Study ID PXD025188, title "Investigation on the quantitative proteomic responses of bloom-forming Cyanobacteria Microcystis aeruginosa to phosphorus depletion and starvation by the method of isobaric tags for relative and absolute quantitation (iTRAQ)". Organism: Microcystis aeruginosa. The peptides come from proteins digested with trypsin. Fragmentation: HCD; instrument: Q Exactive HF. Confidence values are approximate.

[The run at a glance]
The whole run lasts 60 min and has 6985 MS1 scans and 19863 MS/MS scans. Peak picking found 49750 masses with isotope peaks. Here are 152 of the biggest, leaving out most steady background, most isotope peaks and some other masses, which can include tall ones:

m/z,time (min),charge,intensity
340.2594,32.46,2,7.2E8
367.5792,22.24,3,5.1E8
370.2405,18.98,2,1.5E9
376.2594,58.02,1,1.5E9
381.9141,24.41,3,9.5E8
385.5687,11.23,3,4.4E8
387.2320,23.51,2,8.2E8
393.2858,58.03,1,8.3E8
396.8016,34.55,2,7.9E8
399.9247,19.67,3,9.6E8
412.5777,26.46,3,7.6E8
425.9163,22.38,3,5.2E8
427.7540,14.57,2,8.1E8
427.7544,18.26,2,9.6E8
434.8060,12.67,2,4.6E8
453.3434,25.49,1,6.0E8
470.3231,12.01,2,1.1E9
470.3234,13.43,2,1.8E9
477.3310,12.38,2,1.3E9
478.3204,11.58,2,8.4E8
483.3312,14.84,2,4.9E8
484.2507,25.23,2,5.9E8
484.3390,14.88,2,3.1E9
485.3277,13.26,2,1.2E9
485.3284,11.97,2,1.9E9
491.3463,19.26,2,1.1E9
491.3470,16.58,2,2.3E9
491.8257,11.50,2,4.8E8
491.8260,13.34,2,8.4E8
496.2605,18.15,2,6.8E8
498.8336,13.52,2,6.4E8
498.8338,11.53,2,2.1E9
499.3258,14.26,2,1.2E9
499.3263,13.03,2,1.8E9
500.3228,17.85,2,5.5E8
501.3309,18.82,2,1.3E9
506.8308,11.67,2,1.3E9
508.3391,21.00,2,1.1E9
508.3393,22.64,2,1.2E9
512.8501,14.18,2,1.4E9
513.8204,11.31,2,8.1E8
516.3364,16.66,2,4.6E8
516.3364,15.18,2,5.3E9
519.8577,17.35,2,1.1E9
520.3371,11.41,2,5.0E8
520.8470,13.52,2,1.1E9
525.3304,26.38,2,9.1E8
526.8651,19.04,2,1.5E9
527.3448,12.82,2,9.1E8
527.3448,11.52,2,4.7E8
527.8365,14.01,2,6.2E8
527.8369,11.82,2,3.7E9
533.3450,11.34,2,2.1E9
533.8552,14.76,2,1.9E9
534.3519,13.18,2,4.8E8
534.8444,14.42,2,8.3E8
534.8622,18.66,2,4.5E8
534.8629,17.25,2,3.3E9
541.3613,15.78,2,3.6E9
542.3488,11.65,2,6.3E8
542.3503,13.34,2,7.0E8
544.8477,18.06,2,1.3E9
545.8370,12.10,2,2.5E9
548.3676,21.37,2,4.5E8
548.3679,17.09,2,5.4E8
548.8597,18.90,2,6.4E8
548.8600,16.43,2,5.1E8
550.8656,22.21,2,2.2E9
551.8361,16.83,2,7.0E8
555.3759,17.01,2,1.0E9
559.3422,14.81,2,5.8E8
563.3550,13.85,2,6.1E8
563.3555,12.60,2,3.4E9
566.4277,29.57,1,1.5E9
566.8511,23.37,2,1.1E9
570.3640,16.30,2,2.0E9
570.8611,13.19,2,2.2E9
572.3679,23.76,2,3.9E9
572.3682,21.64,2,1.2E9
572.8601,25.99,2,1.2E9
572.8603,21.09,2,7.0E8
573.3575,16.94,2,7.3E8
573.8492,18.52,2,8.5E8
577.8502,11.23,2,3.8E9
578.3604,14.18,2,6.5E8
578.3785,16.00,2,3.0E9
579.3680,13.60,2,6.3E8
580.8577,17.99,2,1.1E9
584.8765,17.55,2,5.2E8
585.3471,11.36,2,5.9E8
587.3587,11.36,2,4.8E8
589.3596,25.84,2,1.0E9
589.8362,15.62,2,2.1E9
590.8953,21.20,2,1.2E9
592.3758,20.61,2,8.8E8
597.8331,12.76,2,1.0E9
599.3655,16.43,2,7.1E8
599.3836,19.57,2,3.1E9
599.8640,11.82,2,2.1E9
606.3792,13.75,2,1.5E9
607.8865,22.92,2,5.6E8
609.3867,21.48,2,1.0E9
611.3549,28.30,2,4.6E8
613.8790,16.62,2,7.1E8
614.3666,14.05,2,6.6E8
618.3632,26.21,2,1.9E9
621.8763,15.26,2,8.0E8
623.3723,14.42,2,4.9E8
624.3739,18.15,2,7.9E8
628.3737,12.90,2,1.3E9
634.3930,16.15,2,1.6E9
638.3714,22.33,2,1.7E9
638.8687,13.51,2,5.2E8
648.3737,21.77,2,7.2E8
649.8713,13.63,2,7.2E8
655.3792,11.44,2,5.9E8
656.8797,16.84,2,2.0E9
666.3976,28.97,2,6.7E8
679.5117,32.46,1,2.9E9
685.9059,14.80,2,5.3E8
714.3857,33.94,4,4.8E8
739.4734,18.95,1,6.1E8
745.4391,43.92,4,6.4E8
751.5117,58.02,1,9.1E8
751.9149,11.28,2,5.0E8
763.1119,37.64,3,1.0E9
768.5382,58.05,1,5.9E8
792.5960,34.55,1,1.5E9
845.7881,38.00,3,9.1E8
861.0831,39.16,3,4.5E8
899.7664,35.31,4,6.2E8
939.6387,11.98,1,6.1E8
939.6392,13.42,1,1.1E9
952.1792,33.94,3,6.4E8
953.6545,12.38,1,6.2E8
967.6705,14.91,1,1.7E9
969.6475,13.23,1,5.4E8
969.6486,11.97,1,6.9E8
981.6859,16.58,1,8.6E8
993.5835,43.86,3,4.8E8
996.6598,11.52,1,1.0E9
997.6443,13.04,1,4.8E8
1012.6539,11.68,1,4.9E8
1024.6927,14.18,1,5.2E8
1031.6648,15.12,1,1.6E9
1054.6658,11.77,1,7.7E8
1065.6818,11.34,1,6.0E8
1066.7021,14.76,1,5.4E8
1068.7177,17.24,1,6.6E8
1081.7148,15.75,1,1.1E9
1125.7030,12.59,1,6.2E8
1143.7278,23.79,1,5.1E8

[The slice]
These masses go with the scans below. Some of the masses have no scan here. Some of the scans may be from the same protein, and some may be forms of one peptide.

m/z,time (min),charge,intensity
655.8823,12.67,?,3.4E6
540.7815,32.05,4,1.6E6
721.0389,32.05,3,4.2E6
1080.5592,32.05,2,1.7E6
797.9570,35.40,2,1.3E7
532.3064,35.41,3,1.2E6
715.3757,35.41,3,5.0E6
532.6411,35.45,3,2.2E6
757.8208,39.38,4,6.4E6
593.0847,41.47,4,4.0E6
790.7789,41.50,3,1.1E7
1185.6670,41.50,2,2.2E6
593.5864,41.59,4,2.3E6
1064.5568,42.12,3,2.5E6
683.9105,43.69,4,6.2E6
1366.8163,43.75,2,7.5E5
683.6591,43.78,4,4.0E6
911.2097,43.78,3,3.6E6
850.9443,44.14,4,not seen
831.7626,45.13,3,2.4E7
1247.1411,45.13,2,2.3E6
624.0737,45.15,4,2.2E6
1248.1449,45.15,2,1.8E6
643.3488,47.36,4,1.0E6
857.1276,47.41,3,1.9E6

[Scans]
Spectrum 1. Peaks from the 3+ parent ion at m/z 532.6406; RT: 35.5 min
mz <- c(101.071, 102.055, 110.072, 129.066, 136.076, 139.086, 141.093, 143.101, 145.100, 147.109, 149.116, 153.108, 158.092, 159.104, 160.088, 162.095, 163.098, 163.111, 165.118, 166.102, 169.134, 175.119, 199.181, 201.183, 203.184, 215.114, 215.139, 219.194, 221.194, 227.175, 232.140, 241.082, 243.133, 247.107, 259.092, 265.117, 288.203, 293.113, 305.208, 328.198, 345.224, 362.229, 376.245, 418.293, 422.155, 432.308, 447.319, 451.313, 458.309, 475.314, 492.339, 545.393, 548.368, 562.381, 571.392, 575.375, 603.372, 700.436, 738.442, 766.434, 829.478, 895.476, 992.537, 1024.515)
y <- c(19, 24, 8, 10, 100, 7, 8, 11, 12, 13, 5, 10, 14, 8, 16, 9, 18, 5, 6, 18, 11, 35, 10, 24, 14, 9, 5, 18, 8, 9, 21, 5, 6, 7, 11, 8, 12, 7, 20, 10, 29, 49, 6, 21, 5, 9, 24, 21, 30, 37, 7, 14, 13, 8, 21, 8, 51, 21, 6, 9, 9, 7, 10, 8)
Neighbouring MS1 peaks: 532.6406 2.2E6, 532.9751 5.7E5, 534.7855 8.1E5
Likeliest peptide: (itraq8)-GLQYEEIILGR selected as M+1
Reliability: very high, 99%
Labelled peaks:
101.071 → Q immonium
102.055 → E immonium
136.076 → Y immonium
158.092 → y1-NH3
175.119 → y1
199.181 → internal II-CO
215.114 → y2-NH3
215.139 → internal EI-CO
227.175 → internal II
232.140 → y2
241.082 → internal EE-H2O
243.133 → internal EI
259.092 → internal EE
265.117 → internal YE-CO
293.113 → internal YE
328.198 → y3-NH3
345.224 → y3
362.229 → b1
422.155 → internal YEE
447.319 → a2
458.309 → y4
475.314 → b2
571.392 → y5
575.375 → a3
603.372 → b3
700.436 → y6
738.442 → a4
766.434 → b4
829.478 → y7
895.476 → b5
992.537 → y8
1024.515 → b6

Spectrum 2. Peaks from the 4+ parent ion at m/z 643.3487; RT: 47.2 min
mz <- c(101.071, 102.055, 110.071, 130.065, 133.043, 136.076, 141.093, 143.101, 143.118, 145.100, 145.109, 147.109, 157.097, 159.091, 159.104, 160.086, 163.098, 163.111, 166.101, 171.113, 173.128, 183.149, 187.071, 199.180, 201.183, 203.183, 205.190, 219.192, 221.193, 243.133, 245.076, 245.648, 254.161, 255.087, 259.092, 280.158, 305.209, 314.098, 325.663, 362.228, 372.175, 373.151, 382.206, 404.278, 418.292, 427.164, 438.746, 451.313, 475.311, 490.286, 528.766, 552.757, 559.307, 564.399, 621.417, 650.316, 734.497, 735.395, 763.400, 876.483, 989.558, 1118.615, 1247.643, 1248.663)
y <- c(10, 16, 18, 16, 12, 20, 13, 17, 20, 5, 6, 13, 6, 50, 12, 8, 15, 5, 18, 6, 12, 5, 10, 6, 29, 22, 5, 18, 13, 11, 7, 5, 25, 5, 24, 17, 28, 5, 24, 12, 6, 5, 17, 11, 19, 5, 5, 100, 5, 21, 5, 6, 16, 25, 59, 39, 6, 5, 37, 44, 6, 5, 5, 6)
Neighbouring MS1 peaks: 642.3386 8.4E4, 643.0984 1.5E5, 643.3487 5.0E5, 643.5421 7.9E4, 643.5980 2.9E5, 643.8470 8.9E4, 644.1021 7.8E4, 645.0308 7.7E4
Likeliest peptide: (itraq8)-GQC(cam)LLIEEWADESLGLK(itraq8) selected as M+1
Reliability: very high, 99%
Labelled peaks:
101.071 → Q immonium
102.055 → E immonium
133.043 → C(cam) immonium
159.091 → W immonium
305.209 → whole tag
362.228 → b1
372.175 → internal IEE
451.313 → y1
490.286 → b2
564.399 → y2
621.417 → y3
650.316 → b3
734.497 → y4
763.400 → b4
876.483 → b5
989.558 → b6
1118.615 → b7
1247.643 → b8

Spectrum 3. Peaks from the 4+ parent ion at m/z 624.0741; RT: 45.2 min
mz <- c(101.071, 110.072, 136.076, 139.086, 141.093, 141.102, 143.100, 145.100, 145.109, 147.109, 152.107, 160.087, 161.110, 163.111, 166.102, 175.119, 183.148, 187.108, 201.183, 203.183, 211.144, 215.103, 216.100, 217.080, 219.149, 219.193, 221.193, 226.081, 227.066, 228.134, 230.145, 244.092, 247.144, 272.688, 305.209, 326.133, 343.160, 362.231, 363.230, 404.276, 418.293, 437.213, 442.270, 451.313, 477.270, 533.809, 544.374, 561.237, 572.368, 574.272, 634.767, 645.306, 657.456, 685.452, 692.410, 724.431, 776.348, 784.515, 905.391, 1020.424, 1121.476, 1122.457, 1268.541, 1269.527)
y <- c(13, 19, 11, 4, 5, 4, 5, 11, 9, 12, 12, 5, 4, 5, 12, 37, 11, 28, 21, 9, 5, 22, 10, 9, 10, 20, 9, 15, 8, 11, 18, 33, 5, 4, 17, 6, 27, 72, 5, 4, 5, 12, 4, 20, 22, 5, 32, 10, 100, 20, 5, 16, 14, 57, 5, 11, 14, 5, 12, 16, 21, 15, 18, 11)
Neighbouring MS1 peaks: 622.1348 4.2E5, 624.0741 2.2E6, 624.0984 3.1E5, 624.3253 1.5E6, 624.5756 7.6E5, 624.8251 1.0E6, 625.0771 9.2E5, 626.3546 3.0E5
Likeliest peptide: (itraq8)-GPLLVQDVVFTDEMAHFDR
Reliability: very high, 99%
Labelled peaks:
101.071 → Q immonium
110.072 → H immonium
175.119 → y1
183.148 → internal PL-CO
187.108 → internal DV-CO
211.144 → internal PL
215.103 → internal DV
216.100 → internal QD-CO
217.080 → internal TD
219.149 → internal VF-CO
228.134 → internal VQ
244.092 → internal QD
247.144 → internal VF
305.209 → whole tag
343.160 → internal VQD
362.231 → b1
437.213 → y3
544.374 → a3
561.237 → y9++
572.368 → b3
574.272 → y4
634.767 → y10++
645.306 → y5
657.456 → a4
685.452 → b4
776.348 → y6
784.515 → b5
905.391 → y7
1020.424 → y8
1121.476 → y9
1268.541 → y10

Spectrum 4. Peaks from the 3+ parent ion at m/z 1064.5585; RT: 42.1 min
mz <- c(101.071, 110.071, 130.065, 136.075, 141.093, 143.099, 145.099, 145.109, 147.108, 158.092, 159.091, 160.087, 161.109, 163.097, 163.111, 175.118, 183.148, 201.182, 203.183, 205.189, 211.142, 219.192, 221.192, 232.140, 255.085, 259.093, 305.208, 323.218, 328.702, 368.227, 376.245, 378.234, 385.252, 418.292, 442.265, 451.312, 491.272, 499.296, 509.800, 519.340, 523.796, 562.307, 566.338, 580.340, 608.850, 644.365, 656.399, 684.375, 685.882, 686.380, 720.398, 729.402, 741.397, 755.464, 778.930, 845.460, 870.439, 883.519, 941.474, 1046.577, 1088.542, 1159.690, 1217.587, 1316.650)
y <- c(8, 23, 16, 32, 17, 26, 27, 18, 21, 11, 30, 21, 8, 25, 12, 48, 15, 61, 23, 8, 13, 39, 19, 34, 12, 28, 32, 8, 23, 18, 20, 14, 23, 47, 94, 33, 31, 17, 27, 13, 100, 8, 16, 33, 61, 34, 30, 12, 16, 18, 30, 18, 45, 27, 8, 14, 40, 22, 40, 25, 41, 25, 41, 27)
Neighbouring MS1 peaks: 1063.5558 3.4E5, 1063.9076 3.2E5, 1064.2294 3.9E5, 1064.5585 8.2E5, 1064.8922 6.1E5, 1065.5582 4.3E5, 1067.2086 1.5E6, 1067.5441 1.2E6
Likeliest peptide: (itraq8)-LTHVQYIGATSVNWVEFAEGGQNPIR selected as M+1
Reliability: moderate, 80%
Runners-up: (itraq8)-LTHVQYIGATSVN(deam)WVEFAEGGQNPIR [very low, 15%]
Labelled peaks, assuming the first:
101.071 → Q immonium
110.071 → H immonium
136.075 → Y immonium
158.092 → y1-NH3
159.091 → W immonium
175.118 → y1
183.148 → internal PI-CO
211.142 → internal PI
305.208 → whole tag
328.702 → b3++
368.227 → y3-NH3
378.234 → b4++
385.252 → y3
418.292 → b1
442.265 → b5++
499.296 → y4
519.340 → b2
523.796 → b6++
580.340 → b7++
608.850 → b8++
644.365 → b9++
656.399 → b3
684.375 → y6
685.882 → b10-H2O++
686.380 → b10-NH3++
729.402 → b11-H2O++
741.397 → y7
755.464 → b4
778.930 → b12-H2O++
870.439 → y8
883.519 → b5
941.474 → y9
1046.577 → b6
1088.542 → y10
1217.587 → y11
1316.650 → y12

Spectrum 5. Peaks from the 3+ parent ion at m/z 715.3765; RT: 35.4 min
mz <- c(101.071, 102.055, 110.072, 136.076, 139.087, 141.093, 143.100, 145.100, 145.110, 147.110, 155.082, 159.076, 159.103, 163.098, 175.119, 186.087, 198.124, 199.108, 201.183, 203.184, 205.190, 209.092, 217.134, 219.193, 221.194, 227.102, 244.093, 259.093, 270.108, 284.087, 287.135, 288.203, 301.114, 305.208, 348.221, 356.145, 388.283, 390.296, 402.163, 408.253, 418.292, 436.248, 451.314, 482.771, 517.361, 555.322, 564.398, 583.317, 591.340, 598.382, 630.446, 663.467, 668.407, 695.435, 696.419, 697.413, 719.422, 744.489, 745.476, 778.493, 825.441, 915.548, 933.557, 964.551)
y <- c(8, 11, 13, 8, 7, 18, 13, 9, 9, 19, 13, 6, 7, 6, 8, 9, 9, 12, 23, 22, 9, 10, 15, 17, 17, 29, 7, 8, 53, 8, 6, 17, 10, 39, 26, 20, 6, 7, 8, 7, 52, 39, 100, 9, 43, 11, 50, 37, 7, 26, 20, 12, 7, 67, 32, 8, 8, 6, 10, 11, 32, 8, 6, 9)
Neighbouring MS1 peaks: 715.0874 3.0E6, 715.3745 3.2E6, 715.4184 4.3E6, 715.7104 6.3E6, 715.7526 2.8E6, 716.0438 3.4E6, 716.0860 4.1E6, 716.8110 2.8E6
Likeliest peptide: (itraq8)-MFIEPEEPGDPFK(itraq8)
Reliability: very high, 99%
Labelled peaks:
102.055 → E immonium
270.108 → internal PGD
305.208 → whole tag
348.221 → y3++
356.145 → internal EPE
408.253 → a1
436.248 → b1
451.314 → y1
482.771 → y6++
555.322 → a2
583.317 → b2
598.382 → y2
668.407 → a3
695.435 → y3
825.441 → b4

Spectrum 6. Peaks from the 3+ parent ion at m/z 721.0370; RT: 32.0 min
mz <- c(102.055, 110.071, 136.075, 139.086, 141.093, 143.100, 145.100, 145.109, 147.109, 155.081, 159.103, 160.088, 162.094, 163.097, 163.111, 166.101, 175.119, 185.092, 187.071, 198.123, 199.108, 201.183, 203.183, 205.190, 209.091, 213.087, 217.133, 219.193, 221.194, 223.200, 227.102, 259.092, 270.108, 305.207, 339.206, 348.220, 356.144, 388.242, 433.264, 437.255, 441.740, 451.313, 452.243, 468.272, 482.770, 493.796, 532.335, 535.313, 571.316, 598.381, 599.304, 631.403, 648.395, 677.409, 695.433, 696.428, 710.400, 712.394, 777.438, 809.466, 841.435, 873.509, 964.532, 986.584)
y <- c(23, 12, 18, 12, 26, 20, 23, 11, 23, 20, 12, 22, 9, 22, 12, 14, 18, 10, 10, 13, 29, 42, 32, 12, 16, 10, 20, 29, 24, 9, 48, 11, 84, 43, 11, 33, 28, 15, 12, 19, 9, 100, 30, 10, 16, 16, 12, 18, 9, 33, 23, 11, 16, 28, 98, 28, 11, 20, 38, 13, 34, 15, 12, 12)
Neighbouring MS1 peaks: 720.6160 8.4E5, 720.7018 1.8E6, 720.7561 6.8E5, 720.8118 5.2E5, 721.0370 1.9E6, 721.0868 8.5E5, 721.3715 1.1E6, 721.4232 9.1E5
Likeliest peptide: (itraq8)-M(ox)FIEPEEPGDPFK(itraq8) selected as M+1
Reliability: very high, 99%
Labelled peaks:
102.055 → E immonium
270.108 → internal PGD
305.207 → whole tag
348.220 → y3++
356.144 → internal EPE
451.313 → y1
452.243 → b1
482.770 → y6++
535.313 → b2-CH4SO
571.316 → a2
598.381 → y2
648.395 → b3-CH4SO
695.433 → y3
712.394 → b3
777.438 → b4-CH4SO
841.435 → b4
964.532 → y6

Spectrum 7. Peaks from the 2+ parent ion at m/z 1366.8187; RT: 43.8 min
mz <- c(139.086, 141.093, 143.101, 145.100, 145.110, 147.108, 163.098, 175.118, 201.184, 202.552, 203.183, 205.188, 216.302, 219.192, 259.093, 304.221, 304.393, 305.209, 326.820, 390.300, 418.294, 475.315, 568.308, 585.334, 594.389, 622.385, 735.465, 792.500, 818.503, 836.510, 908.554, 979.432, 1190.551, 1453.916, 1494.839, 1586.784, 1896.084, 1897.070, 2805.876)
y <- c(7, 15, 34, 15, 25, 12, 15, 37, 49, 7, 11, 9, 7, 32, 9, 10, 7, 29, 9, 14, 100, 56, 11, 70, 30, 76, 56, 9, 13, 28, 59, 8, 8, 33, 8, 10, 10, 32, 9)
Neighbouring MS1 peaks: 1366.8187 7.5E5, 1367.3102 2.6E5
Likeliest peptide: (itraq8)-LGFLTPETDIK(itraq8)PIIPALER selected as M+1
Reliability: very high, 99%
Labelled peaks:
175.118 → y1
305.209 → whole tag
390.300 → a1
418.294 → b1
475.315 → b2
568.308 → y5-NH3
585.334 → y5
594.389 → a3
622.385 → b3
735.465 → b4
818.503 → b5-H2O
836.510 → b5
908.554 → y8
1453.916 → y10
1896.084 → y14

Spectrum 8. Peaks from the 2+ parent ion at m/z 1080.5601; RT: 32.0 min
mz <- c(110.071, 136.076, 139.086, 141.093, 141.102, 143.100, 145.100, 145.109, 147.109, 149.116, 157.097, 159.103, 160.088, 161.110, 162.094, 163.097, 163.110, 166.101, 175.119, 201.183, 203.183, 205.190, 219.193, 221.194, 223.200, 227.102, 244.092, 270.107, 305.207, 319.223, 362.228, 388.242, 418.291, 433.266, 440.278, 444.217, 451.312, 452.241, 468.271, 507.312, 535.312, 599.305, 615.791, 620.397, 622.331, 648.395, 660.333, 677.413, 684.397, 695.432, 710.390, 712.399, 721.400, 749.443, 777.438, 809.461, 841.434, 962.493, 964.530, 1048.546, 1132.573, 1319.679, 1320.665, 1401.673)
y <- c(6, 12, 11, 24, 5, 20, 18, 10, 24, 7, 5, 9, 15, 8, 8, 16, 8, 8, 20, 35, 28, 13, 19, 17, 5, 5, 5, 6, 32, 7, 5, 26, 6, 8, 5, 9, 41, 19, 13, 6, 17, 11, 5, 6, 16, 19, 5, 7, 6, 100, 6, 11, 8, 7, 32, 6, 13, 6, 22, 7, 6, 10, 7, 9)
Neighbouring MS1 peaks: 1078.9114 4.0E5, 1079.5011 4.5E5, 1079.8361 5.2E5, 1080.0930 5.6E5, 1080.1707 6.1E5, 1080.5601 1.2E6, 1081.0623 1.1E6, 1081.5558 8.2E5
Compared with scan 5, this peptide measures about 16.00 Da heavier. The peaks in common include that scan's y1 and y3. Moved by the same mass: that scan's b1 to 452.241, b2 to 599.305, b4 to 841.434.
Likeliest peptide: (itraq8)-M(ox)FIEPEEPGDPFK(itraq8)
Reliability: very high, 99%
Labelled peaks:
270.107 → internal PGD
305.207 → whole tag
451.312 → y1
452.241 → b1
535.312 → b2-CH4SO
599.305 → b2
648.395 → b3-CH4SO
660.333 → y9++
684.397 → a3
695.432 → y3
712.399 → b3
777.438 → b4-CH4SO
841.434 → b4
964.530 → y6
1048.546 → p-CH4SO++
1132.573 → b7-CH4SO
1319.679 → y9
1401.673 → b10-CH4SO

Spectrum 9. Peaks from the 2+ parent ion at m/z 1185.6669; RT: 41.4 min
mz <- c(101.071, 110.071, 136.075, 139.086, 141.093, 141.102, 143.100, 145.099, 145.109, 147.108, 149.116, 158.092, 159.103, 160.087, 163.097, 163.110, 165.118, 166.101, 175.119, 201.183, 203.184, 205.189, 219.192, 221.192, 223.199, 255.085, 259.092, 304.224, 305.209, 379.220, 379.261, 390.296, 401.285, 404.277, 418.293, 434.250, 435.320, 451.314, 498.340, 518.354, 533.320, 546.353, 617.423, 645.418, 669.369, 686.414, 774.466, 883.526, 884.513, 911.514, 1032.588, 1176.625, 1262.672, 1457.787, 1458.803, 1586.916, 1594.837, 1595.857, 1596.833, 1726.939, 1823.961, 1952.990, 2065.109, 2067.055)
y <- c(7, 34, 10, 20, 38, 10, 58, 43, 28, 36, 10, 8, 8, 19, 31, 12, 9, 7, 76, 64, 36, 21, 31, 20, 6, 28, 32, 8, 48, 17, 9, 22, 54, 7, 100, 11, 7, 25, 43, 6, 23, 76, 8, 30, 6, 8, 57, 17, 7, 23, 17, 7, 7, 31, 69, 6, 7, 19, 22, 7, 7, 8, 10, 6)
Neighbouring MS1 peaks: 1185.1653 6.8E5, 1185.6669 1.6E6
Likeliest peptide: (itraq8)-IQVEHPVTEMITGIDLIR selected as M+2
Reliability: very high, 99%
Labelled peaks:
101.071 → Q immonium
110.071 → H immonium
158.092 → y1-NH3
175.119 → y1
305.209 → whole tag
390.296 → a1
401.285 → y3
418.293 → b1
518.354 → a2
546.353 → b2
617.423 → a3
645.418 → b3
669.369 → b9++
686.414 → y6
774.466 → b4
883.526 → y8-NH3
911.514 → b5
1457.787 → y13
1458.803 → y13 M+1
1594.837 → y14

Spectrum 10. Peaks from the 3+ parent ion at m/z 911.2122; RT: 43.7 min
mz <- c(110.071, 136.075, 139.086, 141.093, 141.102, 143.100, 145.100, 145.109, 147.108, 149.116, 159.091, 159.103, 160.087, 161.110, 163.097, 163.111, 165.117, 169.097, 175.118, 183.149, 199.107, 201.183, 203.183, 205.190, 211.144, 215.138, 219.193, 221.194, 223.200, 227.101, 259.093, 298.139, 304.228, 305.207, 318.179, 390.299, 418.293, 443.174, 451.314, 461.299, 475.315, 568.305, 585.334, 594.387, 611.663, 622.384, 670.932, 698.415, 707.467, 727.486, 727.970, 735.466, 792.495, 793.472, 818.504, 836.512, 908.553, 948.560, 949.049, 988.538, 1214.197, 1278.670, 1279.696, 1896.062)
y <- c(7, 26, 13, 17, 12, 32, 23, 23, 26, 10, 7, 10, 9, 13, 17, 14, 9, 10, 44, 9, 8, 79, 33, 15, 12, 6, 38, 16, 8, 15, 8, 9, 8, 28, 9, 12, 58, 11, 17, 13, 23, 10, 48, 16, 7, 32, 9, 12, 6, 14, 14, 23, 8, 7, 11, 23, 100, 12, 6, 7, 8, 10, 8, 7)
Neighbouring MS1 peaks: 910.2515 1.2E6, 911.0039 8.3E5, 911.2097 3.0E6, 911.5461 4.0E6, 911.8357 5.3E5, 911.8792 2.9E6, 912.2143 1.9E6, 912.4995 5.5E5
Likeliest peptide: (itraq8)-LGFLTPETDIK(itraq8)PIIPALER
Reliability: very high, 99%
Labelled peaks:
175.118 → y1
318.179 → internal GFL
390.299 → a1
418.293 → b1
443.174 → internal PETD
475.315 → b2
568.305 → y5-NH3
585.334 → y5
594.387 → a3
622.384 → b3
670.932 → y9++
698.415 → y6
735.466 → b4
818.504 → b5-H2O
836.512 → b5
908.553 → y8
948.560 → y14++
1278.670 → b9

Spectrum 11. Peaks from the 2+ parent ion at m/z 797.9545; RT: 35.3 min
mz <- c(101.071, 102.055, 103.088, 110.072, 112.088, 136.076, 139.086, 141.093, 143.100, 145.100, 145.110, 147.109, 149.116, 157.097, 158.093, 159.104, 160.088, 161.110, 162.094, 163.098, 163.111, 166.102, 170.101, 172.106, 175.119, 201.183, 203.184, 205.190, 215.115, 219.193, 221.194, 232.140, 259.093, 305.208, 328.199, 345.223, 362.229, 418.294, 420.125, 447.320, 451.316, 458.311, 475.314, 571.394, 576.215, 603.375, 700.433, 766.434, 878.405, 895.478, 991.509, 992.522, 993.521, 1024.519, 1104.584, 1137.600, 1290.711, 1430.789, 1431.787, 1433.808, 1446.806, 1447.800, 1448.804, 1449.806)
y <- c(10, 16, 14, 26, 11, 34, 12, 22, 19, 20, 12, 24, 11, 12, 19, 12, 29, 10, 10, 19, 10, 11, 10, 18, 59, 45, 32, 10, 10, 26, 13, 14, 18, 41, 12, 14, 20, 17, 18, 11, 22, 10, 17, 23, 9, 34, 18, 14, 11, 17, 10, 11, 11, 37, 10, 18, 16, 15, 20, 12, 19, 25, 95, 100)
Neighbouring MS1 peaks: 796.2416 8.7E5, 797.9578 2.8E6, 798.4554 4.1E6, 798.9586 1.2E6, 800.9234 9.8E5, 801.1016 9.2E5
Likeliest peptide: (itraq8)-GLQYEEIILGR
Reliability: very high, 99%
Labelled peaks:
101.071 → Q immonium
102.055 → E immonium
112.088 → R-NH3 immonium
136.076 → Y immonium
158.093 → y1-NH3
175.119 → y1
215.115 → y2-NH3
232.140 → y2
328.199 → y3-NH3
345.223 → y3
362.229 → b1
447.320 → a2
458.311 → y4
475.314 → b2
571.394 → y5
603.375 → b3
700.433 → y6
766.434 → b4
895.478 → b5
992.522 → y8
993.521 → y8 M+1
1024.519 → b6
1137.600 → b7

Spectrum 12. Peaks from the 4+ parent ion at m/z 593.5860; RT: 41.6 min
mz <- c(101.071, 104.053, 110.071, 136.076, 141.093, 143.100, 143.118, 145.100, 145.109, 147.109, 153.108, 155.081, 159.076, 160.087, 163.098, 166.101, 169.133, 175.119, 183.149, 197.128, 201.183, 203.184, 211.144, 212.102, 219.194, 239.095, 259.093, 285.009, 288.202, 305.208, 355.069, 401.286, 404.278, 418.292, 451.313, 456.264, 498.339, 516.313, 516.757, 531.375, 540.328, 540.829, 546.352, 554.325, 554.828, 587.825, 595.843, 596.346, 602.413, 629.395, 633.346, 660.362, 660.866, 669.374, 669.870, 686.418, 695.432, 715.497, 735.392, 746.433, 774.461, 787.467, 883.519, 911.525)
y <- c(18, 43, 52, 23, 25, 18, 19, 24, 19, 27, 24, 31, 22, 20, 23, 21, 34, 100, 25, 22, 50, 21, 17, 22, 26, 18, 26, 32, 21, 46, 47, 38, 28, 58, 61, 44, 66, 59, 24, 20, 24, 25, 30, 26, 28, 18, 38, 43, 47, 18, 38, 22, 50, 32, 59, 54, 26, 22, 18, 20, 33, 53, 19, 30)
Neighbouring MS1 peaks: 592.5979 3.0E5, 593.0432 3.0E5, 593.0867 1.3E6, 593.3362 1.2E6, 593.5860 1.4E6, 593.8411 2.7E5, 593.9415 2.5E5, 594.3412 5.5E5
Likeliest peptide: (itraq8)-IQVEHPVTEMITGIDLIR selected as M+3
Reliability: very high, 99%
Labelled peaks:
101.071 → Q immonium
104.053 → M immonium
110.071 → H immonium
159.076 → internal TG
169.133 → internal PV-CO
175.119 → y1
197.128 → internal PV
288.202 → y2
401.286 → y3
418.292 → b1
456.264 → b5++
516.313 → y4
546.352 → b2
554.325 → b7++
554.828 → b7++ M+1
595.843 → b8-H2O++
596.346 → b8-H2O++ M+1
629.395 → y5
660.362 → b9-H2O++
660.866 → b9-NH3++
669.374 → b9++
669.870 → b9++ M+1
686.418 → y6
774.461 → b4
787.467 → y7
883.519 → y8-NH3
911.525 → b5

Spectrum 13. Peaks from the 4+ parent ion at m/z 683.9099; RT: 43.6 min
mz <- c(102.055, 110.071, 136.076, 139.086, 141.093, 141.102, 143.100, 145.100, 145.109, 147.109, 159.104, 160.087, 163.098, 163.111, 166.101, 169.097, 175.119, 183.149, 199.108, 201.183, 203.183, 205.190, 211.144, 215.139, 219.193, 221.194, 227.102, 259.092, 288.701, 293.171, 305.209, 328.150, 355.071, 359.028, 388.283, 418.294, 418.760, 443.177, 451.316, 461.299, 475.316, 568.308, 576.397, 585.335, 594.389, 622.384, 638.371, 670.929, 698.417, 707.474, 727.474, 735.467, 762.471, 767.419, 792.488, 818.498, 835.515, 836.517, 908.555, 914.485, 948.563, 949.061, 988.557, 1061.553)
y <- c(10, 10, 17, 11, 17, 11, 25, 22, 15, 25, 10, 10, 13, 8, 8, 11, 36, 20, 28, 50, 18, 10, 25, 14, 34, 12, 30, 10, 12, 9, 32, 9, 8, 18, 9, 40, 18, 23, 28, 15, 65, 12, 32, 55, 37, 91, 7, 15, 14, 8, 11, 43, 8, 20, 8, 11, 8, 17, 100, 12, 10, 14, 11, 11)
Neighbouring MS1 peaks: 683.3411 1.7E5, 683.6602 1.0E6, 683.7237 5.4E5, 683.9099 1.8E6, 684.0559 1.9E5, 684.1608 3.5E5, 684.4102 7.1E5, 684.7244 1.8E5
Likeliest peptide: (itraq8)-LGFLTPETDIK(itraq8)PIIPALER selected as M+1
Reliability: very high, 99%
Labelled peaks:
102.055 → E immonium
141.102 → internal PA-CO
169.097 → internal PA
175.119 → y1
183.149 → internal PI-CO
199.108 → internal TP
211.144 → internal PI
215.139 → internal LT
227.102 → internal PE
293.171 → y5++
328.150 → internal TPE
418.294 → b1
443.177 → internal PETD
475.316 → b2
568.308 → y5-NH3
585.335 → y5
594.389 → a3
622.384 → b3
670.929 → y9++
698.417 → y6
707.474 → a4
727.474 → y10++
735.467 → b4
818.498 → b5-H2O
835.515 → y12++
836.517 → b5
908.555 → y8
948.563 → y14++
949.061 → y14++ M+1
988.557 → internal PETDIK(itraq8)

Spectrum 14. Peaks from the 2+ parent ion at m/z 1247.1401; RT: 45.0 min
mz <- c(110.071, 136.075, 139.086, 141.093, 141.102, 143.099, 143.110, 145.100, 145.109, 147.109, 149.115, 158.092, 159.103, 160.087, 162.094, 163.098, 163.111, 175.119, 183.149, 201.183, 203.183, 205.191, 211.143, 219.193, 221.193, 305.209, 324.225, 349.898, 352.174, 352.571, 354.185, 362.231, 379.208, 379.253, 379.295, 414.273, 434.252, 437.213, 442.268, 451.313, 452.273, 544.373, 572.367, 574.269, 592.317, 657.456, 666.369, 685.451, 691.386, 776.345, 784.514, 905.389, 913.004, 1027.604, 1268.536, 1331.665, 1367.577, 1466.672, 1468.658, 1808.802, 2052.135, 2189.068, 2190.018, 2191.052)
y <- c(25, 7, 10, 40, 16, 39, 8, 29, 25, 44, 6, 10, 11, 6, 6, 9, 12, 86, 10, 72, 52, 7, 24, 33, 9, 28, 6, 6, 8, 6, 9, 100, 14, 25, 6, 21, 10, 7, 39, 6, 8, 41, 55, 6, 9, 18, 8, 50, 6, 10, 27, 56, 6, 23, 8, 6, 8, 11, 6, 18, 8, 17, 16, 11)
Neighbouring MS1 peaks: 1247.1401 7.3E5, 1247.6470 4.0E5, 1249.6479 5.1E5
The same neutral mass as scan 3, in a different charge state and at about the same time. Recurring here: scan 3's b4, b5, y1, y3, y4, y6, y7 and y10.
Likeliest peptide: (itraq8)-GPLLVQDVVFTDEMAHFDR
Reliability: very high, 99%
Labelled peaks:
110.071 → H immonium
158.092 → y1-NH3
175.119 → y1
183.149 → internal PL-CO
211.143 → internal PL
305.209 → whole tag
324.225 → internal PLL
362.231 → b1
437.213 → y3
544.373 → a3
572.367 → b3
574.269 → y4
657.456 → a4
685.451 → b4
776.345 → y6
784.514 → b5
905.389 → y7
1027.604 → b7
1268.536 → y10
1367.577 → y11
1466.672 → y12
1808.802 → y15

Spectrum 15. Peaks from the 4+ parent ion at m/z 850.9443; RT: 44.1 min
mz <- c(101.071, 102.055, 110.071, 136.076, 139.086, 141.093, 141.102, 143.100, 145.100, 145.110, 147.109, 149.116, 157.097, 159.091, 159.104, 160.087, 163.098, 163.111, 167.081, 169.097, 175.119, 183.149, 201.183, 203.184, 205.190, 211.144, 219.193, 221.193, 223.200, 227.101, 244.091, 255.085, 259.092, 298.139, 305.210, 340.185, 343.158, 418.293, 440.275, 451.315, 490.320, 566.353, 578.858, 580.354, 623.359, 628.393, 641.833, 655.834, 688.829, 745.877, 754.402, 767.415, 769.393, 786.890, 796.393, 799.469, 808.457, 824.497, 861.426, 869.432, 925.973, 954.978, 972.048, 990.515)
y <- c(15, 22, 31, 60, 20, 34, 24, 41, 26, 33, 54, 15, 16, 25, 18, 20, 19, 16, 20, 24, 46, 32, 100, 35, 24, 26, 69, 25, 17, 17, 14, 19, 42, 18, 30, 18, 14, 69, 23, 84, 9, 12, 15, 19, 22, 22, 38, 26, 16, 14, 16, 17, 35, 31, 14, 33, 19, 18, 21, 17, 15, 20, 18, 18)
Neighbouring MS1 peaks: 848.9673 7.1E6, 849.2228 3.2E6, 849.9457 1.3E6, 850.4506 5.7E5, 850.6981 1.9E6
Likeliest peptide: (itraq8)-FAEIC(cam)ADHQLTFIGPSPSAILAMGDK(itraq8) selected as M+3
Reliability: low, 50%
Labelled peaks:
101.071 → Q immonium
102.055 → E immonium
110.071 → H immonium
305.210 → whole tag
451.315 → y1
566.353 → y2
623.359 → y3
688.829 → b9++
754.402 → y4
786.890 → b11-H2O++
869.432 → b12++
925.973 → b13++

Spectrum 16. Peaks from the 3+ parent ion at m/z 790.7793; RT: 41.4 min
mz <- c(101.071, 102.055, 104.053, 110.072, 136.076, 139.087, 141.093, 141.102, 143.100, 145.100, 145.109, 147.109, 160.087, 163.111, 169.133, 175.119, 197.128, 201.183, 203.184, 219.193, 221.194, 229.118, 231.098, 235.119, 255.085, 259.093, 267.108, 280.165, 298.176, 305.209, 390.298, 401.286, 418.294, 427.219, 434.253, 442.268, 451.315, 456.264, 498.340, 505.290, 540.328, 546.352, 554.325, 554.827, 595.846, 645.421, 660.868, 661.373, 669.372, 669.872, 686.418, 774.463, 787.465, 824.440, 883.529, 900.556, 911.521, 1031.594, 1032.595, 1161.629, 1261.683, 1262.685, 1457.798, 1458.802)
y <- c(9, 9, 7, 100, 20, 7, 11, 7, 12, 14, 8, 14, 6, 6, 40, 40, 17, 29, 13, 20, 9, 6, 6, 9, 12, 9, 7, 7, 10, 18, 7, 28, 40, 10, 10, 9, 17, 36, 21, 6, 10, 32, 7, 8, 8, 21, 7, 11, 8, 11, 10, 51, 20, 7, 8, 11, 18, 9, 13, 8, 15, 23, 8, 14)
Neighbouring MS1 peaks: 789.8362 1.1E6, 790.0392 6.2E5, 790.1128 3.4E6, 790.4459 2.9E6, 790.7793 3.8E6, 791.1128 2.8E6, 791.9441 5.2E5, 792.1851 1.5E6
Likeliest peptide: (itraq8)-IQVEHPVTEMITGIDLIR selected as M+2
Reliability: very high, 99%
Labelled peaks:
101.071 → Q immonium
102.055 → E immonium
104.053 → M immonium
110.072 → H immonium
169.133 → internal PV-CO
175.119 → y1
197.128 → internal PV
229.118 → internal VE
231.098 → internal TE
235.119 → internal HP
267.108 → internal EH
280.165 → internal PVT-H2O
298.176 → internal PVT
305.209 → whole tag
390.298 → a1
401.286 → y3
418.294 → b1
427.219 → internal PVTE
442.268 → y8-NH3++
456.264 → b5++
546.352 → b2
554.325 → b7++
554.827 → b7++ M+1
595.846 → b8-H2O++
645.421 → b3
669.372 → b9++
669.872 → b9++ M+1
686.418 → y6
774.463 → b4
787.465 → y7
883.529 → y8-NH3
900.556 → y8
911.521 → b5
1031.594 → y9
1032.595 → y9 M+1
1261.683 → y11
1262.685 → y11 M+1
1457.798 → y13
1458.802 → y13 M+1

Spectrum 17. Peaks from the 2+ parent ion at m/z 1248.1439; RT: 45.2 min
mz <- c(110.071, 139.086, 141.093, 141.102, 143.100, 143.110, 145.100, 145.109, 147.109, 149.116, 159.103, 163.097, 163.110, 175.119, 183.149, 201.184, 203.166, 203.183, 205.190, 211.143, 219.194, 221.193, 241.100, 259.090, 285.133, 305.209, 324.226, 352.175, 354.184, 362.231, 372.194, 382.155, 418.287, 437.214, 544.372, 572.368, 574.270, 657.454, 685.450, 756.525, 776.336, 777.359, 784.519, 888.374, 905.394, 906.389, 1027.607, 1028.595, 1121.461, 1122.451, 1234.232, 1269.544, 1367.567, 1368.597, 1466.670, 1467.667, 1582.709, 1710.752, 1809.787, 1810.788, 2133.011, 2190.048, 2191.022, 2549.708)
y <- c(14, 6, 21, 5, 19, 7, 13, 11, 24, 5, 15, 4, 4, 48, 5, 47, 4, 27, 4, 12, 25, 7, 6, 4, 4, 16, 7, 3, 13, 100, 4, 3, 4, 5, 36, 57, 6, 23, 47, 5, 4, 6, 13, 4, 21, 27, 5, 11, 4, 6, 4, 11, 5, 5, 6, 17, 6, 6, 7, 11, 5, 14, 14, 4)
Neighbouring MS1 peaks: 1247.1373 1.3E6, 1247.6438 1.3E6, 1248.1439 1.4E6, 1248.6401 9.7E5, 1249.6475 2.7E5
Likeliest peptide: (itraq8)-GPLLVQ(deam)DVVFTDEMAHFDR selected as M+1
Reliability: low, 60%
Runners-up: (itraq8)-GPLLVQDVVFTDEMAHFDR selected as M+2 [very low, 30%]
Labelled peaks, assuming the first:
110.071 → H immonium
175.119 → y1
183.149 → internal PL-CO
211.143 → internal PL
285.133 → internal HF
305.209 → whole tag
324.226 → internal PLL
362.231 → b1
437.214 → y3
544.372 → a3
572.368 → b3
574.270 → y4
657.454 → a4
685.450 → b4
756.525 → a5
776.336 → y6
784.519 → b5
888.374 → y7-NH3
905.394 → y7
906.389 → y7 M+1
1028.595 → b7
1121.461 → y9
1466.670 → y12
1467.667 → y12 M+1
1710.752 → y14
1809.787 → y15
1810.788 → y15 M+1
2133.011 → y18

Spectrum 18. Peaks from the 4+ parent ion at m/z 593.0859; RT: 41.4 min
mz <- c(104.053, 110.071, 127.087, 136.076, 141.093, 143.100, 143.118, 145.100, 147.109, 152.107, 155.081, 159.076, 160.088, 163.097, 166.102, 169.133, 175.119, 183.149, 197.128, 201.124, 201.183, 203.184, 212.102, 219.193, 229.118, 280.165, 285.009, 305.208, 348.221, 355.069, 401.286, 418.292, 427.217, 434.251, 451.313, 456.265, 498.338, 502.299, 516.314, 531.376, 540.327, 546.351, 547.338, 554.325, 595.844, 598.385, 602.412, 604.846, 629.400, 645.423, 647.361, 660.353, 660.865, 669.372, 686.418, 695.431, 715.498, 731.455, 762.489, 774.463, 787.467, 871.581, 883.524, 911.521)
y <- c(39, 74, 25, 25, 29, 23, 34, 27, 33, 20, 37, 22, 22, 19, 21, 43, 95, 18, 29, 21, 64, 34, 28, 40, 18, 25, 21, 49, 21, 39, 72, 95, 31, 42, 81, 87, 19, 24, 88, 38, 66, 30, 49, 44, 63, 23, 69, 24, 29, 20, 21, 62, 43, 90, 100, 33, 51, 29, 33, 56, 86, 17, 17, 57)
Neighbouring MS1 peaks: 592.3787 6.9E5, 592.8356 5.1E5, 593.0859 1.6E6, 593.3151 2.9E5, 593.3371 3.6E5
Likeliest peptide: (itraq8)-IQVEHPVTEMITGIDLIR selected as M+1
Reliability: very high, 99%
Labelled peaks:
104.053 → M immonium
110.071 → H immonium
159.076 → internal TG
169.133 → internal PV-CO
175.119 → y1
197.128 → internal PV
201.124 → internal VT
229.118 → internal VE
401.286 → y3
418.292 → b1
427.217 → internal PVTE
456.265 → b5++
516.314 → y4
546.351 → b2
554.325 → b7++
595.844 → b8-H2O++
604.846 → b8++
629.400 → y5
645.423 → b3
669.372 → b9++
686.418 → y6
774.463 → b4
787.467 → y7
883.524 → y8-NH3
911.521 → b5

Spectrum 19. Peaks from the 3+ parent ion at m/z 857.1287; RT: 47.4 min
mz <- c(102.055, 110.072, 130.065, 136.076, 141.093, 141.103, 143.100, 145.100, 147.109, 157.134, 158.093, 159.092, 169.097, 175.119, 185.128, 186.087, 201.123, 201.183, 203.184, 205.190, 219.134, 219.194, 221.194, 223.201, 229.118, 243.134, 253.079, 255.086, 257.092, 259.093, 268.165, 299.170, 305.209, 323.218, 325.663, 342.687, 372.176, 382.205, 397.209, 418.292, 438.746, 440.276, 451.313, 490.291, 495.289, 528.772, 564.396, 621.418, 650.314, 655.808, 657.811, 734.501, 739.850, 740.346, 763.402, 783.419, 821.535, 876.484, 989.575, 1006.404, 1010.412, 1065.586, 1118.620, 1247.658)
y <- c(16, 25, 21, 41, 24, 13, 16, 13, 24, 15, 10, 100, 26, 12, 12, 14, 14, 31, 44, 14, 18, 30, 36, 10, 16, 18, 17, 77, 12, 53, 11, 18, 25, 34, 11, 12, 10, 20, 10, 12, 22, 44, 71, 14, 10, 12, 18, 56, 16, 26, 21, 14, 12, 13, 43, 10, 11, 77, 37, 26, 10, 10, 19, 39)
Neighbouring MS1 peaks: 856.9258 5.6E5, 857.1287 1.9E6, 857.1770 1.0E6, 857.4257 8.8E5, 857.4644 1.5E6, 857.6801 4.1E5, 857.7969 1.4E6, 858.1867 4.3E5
Likeliest peptide: (itraq8)-GQC(cam)LLIEEWADESLGLK(itraq8)
Reliability: very high, 99%
Labelled peaks:
102.055 → E immonium
159.092 → W immonium
305.209 → whole tag
372.176 → internal IEE
451.313 → y1
490.291 → b2
564.396 → y2
621.418 → y3
650.314 → b3
734.501 → y4
763.402 → b4
821.535 → y5
876.484 → b5
989.575 → b6
1065.586 → y7
1118.620 → b7
1247.658 → b8

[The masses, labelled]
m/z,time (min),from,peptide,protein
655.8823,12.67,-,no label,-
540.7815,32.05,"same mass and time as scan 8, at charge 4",(itraq8)-M(ox)FIEPEEPGDPFK(itraq8),Putative peroxiredoxin (B0JLA1)
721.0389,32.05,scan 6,(itraq8)-M(ox)FIEPEEPGDPFK(itraq8) selected as M+1,Putative peroxiredoxin (B0JLA1)
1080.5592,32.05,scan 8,(itraq8)-M(ox)FIEPEEPGDPFK(itraq8),Putative peroxiredoxin (B0JLA1)
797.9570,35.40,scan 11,(itraq8)-GLQYEEIILGR,Putative peroxiredoxin (B0JLA1)
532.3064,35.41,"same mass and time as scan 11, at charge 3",(itraq8)-GLQYEEIILGR,Putative peroxiredoxin (B0JLA1)
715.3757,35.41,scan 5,(itraq8)-MFIEPEEPGDPFK(itraq8),Putative peroxiredoxin (B0JLA1)
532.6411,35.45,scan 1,(itraq8)-GLQYEEIILGR selected as M+1,Putative peroxiredoxin (B0JLA1)
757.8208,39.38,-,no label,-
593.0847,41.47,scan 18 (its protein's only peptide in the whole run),(itraq8)-IQVEHPVTEMITGIDLIR selected as M+1,accC (rests on one peptide)
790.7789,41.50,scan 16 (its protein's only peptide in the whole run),(itraq8)-IQVEHPVTEMITGIDLIR selected as M+2,accC (rests on one peptide)
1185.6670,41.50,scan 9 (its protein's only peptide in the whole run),(itraq8)-IQVEHPVTEMITGIDLIR selected as M+2,accC (rests on one peptide)
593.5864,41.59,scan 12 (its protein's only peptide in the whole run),(itraq8)-IQVEHPVTEMITGIDLIR selected as M+3,accC (rests on one peptide)
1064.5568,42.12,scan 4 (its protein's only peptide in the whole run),(itraq8)-LTHVQYIGATSVNWVEFAEGGQNPIR selected as M+1 (uncertain),HNH endonuclease (B0JLA2) (rests on one peptide)
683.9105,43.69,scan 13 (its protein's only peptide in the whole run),(itraq8)-LGFLTPETDIK(itraq8)PIIPALER selected as M+1,Protein kinase domain-containing protein (B0JWL9) (rests on one peptide)
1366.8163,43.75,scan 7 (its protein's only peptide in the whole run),(itraq8)-LGFLTPETDIK(itraq8)PIIPALER selected as M+1,Protein kinase domain-containing protein (B0JWL9) (rests on one peptide)
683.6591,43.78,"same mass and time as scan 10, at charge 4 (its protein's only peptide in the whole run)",(itraq8)-LGFLTPETDIK(itraq8)PIIPALER,Protein kinase domain-containing protein (B0JWL9) (rests on one peptide)
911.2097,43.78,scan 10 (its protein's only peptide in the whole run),(itraq8)-LGFLTPETDIK(itraq8)PIIPALER,Protein kinase domain-containing protein (B0JWL9) (rests on one peptide)
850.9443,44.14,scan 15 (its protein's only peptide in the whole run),(itraq8)-FAEIC(cam)ADHQLTFIGPSPSAILAMGDK(itraq8) selected as M+3 (uncertain),"accC, if the peptide is right (rests on one peptide)"
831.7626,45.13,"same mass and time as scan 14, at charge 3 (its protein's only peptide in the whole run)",(itraq8)-GPLLVQDVVFTDEMAHFDR,"CAT of Bos taurus, a contaminant (rests on one peptide)"
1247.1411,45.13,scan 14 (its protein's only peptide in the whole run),(itraq8)-GPLLVQDVVFTDEMAHFDR,"CAT of Bos taurus, a contaminant (rests on one peptide)"
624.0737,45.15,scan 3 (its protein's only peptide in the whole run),(itraq8)-GPLLVQDVVFTDEMAHFDR,"CAT of Bos taurus, a contaminant (rests on one peptide)"
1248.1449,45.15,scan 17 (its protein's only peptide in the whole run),(itraq8)-GPLLVQ(deam)DVVFTDEMAHFDR selected as M+1 (uncertain),"CAT of Bos taurus, a contaminant (rests on one peptide)"
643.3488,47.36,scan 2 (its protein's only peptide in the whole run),(itraq8)-GQC(cam)LLIEEWADESLGLK(itraq8) selected as M+1,Glutathione S-transferase (B0JV73) (rests on one peptide)
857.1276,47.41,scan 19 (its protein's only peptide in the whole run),(itraq8)-GQC(cam)LLIEEWADESLGLK(itraq8),Glutathione S-transferase (B0JV73) (rests on one peptide)

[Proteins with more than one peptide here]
- Scans 1, 5, 6, 8 and 11: 2 peptides of Putative peroxiredoxin (MAE_62780, B0JLA1). These scans cover residues 140-152 and 195-205 of its 243 residues.